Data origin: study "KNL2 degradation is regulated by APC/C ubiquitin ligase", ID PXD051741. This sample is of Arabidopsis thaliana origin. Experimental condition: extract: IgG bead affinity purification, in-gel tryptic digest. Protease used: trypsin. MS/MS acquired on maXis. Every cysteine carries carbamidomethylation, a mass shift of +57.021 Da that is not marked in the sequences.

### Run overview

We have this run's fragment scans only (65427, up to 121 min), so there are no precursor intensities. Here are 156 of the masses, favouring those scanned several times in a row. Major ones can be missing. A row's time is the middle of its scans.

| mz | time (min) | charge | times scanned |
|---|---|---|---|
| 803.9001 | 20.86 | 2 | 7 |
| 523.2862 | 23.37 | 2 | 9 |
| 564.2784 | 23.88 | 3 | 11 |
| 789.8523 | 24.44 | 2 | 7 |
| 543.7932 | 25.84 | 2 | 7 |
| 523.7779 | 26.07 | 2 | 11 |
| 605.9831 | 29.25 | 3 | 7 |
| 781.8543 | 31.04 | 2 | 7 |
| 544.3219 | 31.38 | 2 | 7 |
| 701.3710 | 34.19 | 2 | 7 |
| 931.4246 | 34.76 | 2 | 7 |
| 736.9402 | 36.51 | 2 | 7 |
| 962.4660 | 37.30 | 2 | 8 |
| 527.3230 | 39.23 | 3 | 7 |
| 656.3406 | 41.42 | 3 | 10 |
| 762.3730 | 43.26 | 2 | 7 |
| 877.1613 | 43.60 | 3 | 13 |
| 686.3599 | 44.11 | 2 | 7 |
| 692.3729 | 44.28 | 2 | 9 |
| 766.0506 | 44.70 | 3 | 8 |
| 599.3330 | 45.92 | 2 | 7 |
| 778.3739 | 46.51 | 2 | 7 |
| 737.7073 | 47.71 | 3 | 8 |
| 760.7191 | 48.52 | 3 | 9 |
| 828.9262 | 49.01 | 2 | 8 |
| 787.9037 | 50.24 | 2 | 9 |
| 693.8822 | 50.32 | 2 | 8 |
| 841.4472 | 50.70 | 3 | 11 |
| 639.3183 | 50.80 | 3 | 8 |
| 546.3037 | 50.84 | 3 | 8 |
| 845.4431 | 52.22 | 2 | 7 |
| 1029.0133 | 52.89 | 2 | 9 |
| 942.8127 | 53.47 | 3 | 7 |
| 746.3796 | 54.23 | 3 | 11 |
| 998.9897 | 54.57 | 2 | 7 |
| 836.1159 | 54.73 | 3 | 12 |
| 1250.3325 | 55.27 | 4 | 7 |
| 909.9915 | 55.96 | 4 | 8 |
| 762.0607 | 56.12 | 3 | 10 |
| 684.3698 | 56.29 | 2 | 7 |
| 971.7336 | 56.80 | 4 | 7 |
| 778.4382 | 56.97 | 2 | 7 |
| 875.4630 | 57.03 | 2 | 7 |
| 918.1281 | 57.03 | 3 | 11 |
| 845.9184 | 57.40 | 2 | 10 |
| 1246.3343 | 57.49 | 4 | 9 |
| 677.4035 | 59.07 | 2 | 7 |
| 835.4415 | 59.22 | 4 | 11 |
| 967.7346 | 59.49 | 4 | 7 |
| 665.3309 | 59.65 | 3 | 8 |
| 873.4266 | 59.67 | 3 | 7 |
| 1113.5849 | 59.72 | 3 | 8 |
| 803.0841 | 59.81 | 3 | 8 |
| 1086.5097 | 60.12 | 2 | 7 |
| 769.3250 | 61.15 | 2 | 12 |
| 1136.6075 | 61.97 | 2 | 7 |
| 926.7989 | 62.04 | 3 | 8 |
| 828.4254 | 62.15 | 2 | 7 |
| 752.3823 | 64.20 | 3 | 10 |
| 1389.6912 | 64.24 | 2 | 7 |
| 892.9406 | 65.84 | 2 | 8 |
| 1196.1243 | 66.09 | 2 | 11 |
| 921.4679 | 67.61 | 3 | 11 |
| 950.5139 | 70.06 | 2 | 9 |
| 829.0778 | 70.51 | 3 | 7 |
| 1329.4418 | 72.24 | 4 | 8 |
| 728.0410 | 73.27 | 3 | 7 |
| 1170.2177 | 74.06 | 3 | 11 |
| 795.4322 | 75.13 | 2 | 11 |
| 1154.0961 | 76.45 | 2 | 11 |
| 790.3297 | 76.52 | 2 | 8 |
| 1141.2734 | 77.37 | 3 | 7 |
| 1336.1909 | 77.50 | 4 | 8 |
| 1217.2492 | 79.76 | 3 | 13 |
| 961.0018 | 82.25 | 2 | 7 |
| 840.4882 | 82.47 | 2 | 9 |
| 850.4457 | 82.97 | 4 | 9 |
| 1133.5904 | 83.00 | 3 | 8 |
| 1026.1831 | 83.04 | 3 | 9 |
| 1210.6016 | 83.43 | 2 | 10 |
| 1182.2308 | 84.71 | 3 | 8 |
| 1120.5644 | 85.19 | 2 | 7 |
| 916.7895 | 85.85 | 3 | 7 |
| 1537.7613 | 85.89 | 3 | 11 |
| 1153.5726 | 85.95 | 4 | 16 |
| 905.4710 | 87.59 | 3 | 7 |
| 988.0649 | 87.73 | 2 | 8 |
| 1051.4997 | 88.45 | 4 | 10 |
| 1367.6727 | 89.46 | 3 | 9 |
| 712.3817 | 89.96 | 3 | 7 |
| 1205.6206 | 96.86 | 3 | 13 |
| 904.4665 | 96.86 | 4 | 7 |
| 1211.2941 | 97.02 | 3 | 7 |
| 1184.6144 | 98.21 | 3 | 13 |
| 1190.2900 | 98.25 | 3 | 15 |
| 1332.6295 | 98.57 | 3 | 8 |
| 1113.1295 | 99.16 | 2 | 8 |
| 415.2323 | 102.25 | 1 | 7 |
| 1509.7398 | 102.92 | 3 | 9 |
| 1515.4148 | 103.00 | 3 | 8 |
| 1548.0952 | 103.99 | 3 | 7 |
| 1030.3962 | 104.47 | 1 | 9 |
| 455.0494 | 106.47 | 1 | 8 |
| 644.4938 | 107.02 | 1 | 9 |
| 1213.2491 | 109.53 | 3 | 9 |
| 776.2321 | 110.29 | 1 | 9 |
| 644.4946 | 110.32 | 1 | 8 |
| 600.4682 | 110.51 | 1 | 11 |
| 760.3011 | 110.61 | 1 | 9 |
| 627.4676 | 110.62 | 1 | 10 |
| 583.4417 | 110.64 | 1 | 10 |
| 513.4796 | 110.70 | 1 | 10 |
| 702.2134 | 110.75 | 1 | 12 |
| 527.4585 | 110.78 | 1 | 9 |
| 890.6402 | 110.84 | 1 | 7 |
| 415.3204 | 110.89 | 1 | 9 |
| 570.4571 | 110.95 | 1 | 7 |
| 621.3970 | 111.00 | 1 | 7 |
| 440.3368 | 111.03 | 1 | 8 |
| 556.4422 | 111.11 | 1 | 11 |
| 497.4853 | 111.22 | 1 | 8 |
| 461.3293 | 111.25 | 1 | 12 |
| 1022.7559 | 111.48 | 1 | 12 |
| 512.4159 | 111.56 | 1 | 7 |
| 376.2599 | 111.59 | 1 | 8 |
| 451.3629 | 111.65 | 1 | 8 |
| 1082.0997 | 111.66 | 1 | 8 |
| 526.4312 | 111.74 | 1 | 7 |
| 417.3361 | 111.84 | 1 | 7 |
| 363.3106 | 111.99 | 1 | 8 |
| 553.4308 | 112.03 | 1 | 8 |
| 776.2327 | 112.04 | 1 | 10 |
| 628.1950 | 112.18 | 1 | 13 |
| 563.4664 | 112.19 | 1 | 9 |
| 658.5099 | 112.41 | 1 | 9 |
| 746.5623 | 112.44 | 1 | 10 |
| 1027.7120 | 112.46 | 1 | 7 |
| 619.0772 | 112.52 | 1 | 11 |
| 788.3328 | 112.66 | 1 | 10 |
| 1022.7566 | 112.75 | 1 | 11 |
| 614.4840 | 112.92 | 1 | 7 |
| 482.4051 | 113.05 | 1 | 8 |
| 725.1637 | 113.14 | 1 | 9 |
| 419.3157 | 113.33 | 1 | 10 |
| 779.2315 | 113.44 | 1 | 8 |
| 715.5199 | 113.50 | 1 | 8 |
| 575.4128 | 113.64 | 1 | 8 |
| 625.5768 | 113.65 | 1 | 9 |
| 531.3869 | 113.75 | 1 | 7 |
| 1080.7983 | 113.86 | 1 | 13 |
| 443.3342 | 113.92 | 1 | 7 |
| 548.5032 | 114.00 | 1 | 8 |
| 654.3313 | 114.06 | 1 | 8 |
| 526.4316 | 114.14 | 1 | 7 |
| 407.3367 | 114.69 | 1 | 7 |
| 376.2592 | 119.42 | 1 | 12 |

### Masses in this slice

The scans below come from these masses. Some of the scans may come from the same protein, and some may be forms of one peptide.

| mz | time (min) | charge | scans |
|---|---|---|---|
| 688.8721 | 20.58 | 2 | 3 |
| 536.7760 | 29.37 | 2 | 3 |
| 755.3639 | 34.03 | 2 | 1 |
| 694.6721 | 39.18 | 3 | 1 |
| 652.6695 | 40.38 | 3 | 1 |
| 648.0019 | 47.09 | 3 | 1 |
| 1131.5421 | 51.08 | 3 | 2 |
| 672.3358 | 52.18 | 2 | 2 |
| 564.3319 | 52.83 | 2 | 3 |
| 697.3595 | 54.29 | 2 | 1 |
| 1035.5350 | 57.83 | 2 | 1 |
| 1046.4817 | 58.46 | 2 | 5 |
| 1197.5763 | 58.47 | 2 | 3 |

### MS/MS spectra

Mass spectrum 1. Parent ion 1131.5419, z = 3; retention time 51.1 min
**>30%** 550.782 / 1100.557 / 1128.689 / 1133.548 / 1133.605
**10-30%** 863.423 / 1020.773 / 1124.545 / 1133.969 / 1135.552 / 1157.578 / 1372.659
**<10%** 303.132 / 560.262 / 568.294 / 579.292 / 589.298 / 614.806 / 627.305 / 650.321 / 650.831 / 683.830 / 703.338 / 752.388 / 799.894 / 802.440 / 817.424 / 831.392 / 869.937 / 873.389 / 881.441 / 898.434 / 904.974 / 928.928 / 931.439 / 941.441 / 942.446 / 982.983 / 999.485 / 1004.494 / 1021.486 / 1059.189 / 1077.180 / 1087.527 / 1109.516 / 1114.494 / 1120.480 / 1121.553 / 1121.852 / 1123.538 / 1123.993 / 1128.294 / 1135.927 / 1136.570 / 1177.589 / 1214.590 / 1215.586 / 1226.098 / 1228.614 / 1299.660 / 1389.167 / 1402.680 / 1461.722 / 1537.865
Proposed sequence: no peptide assigned

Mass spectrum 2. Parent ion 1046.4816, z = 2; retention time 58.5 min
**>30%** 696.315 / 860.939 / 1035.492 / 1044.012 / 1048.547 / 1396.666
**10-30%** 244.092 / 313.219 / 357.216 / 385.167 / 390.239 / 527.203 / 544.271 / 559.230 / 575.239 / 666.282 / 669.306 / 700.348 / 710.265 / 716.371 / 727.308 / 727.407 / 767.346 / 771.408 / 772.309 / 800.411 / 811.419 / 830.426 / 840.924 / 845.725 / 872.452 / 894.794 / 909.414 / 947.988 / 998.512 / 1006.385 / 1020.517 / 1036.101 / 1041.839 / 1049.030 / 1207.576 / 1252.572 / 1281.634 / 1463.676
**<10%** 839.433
Proposed sequence: unidentified

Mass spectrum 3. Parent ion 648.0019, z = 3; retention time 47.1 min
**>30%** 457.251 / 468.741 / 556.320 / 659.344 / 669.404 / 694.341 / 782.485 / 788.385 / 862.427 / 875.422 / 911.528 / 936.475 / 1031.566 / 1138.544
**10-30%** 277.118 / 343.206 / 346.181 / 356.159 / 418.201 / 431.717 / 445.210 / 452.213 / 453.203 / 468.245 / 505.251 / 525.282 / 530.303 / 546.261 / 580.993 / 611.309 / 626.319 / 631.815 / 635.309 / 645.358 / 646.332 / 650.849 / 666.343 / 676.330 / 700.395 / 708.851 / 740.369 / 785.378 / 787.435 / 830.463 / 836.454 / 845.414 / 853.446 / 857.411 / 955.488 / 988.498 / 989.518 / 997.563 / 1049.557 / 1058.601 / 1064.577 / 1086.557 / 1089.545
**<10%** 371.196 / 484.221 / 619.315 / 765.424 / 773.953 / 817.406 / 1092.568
Proposed sequence: not identified

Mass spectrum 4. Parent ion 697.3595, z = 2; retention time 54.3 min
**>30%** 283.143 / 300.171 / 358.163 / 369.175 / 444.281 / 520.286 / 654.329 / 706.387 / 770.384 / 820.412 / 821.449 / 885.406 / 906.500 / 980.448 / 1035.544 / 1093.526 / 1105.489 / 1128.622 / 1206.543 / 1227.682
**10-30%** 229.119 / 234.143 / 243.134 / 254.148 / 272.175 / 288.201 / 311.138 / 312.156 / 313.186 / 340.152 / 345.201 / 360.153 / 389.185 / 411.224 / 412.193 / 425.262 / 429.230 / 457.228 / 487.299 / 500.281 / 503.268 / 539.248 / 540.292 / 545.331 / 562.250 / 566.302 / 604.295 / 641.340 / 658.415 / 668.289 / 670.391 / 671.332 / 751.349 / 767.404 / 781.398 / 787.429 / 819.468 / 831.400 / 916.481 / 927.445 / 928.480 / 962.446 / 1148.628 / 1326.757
Proposed sequence: NMIESLSVPTFR (confidence 0.95)
Protein: Dihydrolipoyllysine-residue acetyltransferase component 4 of pyruvate dehydrogenase complex, chloroplastic (LTA2, Q9SQI8)
Fragment annotation: y4 = 520.286 | y10-NH3 2+ = 566.302 | y6 = 706.387 | y7 = 819.468 | y8 = 906.500 | y9 = 1035.544 | y10 = 1148.628

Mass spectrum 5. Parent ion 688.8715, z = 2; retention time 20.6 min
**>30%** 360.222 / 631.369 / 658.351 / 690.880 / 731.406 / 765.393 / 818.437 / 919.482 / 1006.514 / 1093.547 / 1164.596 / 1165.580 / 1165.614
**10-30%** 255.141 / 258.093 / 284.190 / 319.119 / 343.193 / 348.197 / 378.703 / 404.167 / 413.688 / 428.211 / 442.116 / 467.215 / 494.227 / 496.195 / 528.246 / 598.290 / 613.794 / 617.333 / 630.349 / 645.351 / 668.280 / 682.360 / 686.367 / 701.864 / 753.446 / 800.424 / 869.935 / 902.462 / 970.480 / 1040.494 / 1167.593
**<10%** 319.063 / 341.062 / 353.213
Proposed sequence: VLASSTSTAAQNVK (confidence 0.99)
Protein: Nonsense-mediated mRNA decay factor SMG7 (SMG7, A9QM73)
Fragment annotation: y3-NH3 = 343.193 | b4-H2O = 353.213 | y3 = 360.222 | y6 = 630.349 | y7 = 731.406 | b9-H2O = 800.424 | b9 = 818.437 | y9-NH3 = 902.462 | y9 = 919.482 | y10 = 1006.514 | y11 = 1093.547 | y12 = 1164.596

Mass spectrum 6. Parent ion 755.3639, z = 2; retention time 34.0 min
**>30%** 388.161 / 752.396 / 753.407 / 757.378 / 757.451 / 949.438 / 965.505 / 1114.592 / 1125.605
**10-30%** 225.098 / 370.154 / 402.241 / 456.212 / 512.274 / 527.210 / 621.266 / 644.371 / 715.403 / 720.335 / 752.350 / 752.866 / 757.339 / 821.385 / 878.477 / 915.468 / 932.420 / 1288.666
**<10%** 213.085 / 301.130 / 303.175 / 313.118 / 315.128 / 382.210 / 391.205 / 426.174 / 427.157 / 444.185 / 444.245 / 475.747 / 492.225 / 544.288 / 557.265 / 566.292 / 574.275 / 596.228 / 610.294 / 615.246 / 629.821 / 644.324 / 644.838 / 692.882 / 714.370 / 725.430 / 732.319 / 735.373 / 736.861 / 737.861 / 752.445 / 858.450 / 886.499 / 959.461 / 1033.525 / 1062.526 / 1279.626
Proposed sequence: ETEGQSYAEIVQR (confidence 0.99)
Protein: Nonsense-mediated mRNA decay factor SMG7 (SMG7, A9QM73)
Fragment annotation: b2-H2O = 213.085 | y2 = 303.175 | y3 = 402.241 | b5-H2O = 527.210 | y5 = 644.371 | y6 = 715.403 | y7 = 878.477 | y8 = 965.505 | y11 = 1279.626

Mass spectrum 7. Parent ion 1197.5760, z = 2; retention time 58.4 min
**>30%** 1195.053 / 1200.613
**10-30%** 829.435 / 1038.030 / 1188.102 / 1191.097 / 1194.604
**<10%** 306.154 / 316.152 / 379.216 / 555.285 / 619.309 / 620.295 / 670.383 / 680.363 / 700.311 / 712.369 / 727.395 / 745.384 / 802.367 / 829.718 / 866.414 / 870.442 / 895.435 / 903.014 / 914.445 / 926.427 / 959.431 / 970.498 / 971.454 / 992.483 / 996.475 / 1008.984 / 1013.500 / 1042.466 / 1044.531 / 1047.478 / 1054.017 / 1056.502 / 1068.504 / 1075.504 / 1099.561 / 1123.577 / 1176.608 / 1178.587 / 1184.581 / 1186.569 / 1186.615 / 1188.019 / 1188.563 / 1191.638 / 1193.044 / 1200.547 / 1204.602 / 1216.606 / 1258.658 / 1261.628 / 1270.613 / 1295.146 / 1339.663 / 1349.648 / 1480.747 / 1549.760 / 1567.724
Proposed sequence: ESAPSLDTICLYGGTPIGQQMR (confidence 0.90)
Protein: DEAD-box ATP-dependent RNA helicase 53, mitochondrial (RH53, Q9LUW5) (or a close relative)
Fragment annotation: y2 = 306.154 | y5 = 619.309 | b7 = 700.311 | y7 = 829.435 | b9 = 914.445 | y18-H2O 2+ = 996.475 | y10 = 1044.531 | y19 2+ = 1054.017 | p-H2O 2+ = 1188.563

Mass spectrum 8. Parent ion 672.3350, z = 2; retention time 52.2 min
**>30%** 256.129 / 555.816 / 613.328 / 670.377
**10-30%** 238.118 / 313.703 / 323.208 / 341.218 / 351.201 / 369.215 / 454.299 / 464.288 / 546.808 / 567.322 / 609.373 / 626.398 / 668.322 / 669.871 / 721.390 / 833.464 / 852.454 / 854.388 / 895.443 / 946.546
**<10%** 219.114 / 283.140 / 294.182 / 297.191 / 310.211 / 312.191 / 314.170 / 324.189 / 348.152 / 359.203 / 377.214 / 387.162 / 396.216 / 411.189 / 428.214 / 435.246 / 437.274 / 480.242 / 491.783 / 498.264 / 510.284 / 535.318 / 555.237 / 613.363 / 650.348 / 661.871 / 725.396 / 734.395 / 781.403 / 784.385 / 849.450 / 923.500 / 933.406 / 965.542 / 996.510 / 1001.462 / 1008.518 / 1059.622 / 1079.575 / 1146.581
Proposed sequence: AFEFQADAFAVK (confidence 0.90)
Protein: CAAX prenyl protease 1 homolog (FACE1, Q8RX88)
Fragment annotation: b2 = 219.114 | b3 = 348.152 | y4 = 464.288 | y5 = 535.318 | y6 = 650.348 | y7 = 721.390 | y8 = 849.450 | y9 = 996.510

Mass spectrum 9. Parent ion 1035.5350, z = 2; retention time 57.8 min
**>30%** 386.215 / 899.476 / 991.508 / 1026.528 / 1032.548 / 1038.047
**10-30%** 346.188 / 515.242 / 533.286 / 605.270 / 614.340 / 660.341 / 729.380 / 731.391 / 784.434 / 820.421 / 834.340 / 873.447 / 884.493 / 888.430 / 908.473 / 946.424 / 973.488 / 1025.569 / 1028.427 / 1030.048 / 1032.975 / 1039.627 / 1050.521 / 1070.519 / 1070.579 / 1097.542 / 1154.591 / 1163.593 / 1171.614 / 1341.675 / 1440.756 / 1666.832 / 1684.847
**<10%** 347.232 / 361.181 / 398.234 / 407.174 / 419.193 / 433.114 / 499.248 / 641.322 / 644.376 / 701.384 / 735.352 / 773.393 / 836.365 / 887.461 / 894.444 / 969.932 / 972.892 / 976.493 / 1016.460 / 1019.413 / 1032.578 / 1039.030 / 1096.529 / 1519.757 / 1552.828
Proposed sequence: TQGVETLGTIYSSSLFPNR (confidence 0.90)
Protein: Protoporphyrinogen oxidase 1, chloroplastic (PPOX1, P55826)
Fragment annotation: y3 = 386.215 | b5 = 515.242 | y4 = 533.286 | a7 = 701.384 | b7 = 729.380 | y7 = 820.421 | b9 = 887.461 | y18-NH3 2+ = 976.493 | p-H2O 2+ = 1026.528 | y9 = 1070.519 | b11 = 1163.593 | y12 = 1341.675 | b15-H2O = 1519.757 | b16-H2O = 1666.832 | b16 = 1684.847

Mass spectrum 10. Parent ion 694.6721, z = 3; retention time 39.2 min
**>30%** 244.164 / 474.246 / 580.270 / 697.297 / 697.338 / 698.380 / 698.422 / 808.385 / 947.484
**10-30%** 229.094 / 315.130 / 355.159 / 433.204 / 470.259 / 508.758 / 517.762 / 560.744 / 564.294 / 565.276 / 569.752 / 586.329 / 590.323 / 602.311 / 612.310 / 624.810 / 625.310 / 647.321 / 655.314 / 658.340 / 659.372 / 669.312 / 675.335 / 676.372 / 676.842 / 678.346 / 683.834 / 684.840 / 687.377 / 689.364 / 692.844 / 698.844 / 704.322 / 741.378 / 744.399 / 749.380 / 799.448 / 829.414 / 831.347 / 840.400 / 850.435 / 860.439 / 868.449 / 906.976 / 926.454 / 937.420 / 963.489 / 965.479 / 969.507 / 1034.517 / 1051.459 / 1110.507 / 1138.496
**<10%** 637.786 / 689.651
Proposed sequence: no reliable match

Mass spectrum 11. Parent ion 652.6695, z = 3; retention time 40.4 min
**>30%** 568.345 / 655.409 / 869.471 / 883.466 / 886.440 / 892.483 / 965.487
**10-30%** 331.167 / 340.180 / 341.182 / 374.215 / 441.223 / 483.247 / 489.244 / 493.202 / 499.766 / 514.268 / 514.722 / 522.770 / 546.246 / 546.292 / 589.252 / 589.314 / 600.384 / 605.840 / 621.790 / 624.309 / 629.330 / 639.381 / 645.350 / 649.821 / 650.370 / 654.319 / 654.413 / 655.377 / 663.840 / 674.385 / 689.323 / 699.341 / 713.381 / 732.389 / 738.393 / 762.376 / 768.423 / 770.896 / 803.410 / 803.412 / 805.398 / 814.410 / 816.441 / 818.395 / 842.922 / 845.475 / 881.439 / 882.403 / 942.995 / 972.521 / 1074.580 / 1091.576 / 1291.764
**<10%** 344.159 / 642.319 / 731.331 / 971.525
Proposed sequence: ALSGSDVAFHENQILQAR (confidence 0.99)
Protein: Nonsense-mediated mRNA decay factor SMG7 (SMG7, A9QM73)
Fragment annotation: y3 = 374.215 | y5 = 600.384 | y11 2+ = 663.840 | y12 2+ = 713.381 | y13-NH3 2+ = 762.376 | y13 2+ = 770.896 | y14-H2O 2+ = 805.398 | y14 2+ = 814.410 | y15 2+ = 842.922 | y16 2+ = 886.440 | y8 = 971.525
Probable co-eluting peptide: VAPEEHPVLLTEAPLNPK, charge 3, m/z 652.03; its peaks: y5 = 568.345 | y6 = 639.381 | y7 = 768.423 | y8 = 869.471 | y12 = 1291.764

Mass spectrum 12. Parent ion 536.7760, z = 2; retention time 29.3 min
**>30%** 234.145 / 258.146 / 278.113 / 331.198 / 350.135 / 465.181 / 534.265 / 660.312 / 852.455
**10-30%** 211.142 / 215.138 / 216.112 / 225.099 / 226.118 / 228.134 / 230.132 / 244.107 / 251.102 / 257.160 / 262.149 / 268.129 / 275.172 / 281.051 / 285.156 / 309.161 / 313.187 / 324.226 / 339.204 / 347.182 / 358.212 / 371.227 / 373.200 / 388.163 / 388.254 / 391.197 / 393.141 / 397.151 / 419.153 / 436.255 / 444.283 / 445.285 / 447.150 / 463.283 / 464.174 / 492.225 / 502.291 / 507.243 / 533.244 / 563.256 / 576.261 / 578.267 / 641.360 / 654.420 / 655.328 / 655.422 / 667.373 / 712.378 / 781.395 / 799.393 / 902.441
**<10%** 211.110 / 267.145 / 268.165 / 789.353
Proposed sequence: AVLEPAMEGR (confidence 0.90)
Protein: DEAD-box ATP-dependent RNA helicase 53, mitochondrial (RH53, Q9LUW5) (or a close relative)
Fragment annotation: y4 = 492.225 | y5 = 563.256 | y6 = 660.312 | b7 = 712.378 | y7 = 789.353 | y8 = 902.441

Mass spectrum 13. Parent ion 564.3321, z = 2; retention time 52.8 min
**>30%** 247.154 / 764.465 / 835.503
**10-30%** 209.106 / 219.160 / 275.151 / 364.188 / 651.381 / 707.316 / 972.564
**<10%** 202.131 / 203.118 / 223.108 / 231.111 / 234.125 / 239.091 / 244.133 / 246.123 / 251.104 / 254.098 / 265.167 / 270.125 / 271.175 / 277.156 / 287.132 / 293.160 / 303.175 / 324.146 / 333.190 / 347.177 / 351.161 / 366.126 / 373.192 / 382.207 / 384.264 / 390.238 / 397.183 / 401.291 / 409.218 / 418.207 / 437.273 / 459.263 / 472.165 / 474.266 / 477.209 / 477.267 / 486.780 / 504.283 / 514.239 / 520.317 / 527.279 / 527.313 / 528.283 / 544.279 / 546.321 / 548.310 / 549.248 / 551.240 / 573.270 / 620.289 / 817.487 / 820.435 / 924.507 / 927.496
Proposed sequence: IYLSPHAAKK (confidence 0.85)
Protein: hypothetical protein (AT9943_LOCUS12188, A0A7G2EQX8)
Fragment annotation: b2 = 277.156 | b3 = 390.238 | b4-H2O = 459.263 | b4 = 477.267 | y6 = 651.381

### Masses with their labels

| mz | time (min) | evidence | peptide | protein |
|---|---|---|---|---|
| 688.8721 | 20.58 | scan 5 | VLASSTSTAAQNVK | SMG7 |
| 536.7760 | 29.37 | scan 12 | AVLEPAMEGR | RH53 (or a close relative) |
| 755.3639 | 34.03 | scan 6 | ETEGQSYAEIVQR | SMG7 |
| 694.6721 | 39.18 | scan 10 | not assigned | - |
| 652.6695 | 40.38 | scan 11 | ALSGSDVAFHENQILQAR | SMG7 |
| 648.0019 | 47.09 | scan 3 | not assigned | - |
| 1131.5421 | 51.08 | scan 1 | not assigned | - |
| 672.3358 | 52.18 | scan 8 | AFEFQADAFAVK | FACE1 |
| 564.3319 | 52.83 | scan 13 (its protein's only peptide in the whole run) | IYLSPHAAKK | hypothetical protein (A0A7G2EQX8) (rests on one peptide) |
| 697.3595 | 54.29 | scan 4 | NMIESLSVPTFR | LTA2 |
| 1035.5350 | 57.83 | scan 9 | TQGVETLGTIYSSSLFPNR | PPOX1 |
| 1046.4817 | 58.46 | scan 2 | not assigned | - |
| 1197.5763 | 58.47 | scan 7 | ESAPSLDTICLYGGTPIGQQMR | RH53 (or a close relative) |

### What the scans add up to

- Scans 5, 6 and 11: 3 peptides of Nonsense-mediated mRNA decay factor SMG7 (SMG7, A9QM73). These scans cover residues 89-102, 393-405 and 680-697 of its 1059 residues.
- Scans 7 and 12: 2 peptides of DEAD-box ATP-dependent RNA helicase 53, mitochondrial (RH53, Q9LUW5). These scans cover residues 133-142 and 200-221 of its 616 residues. Each could also come from a close relative.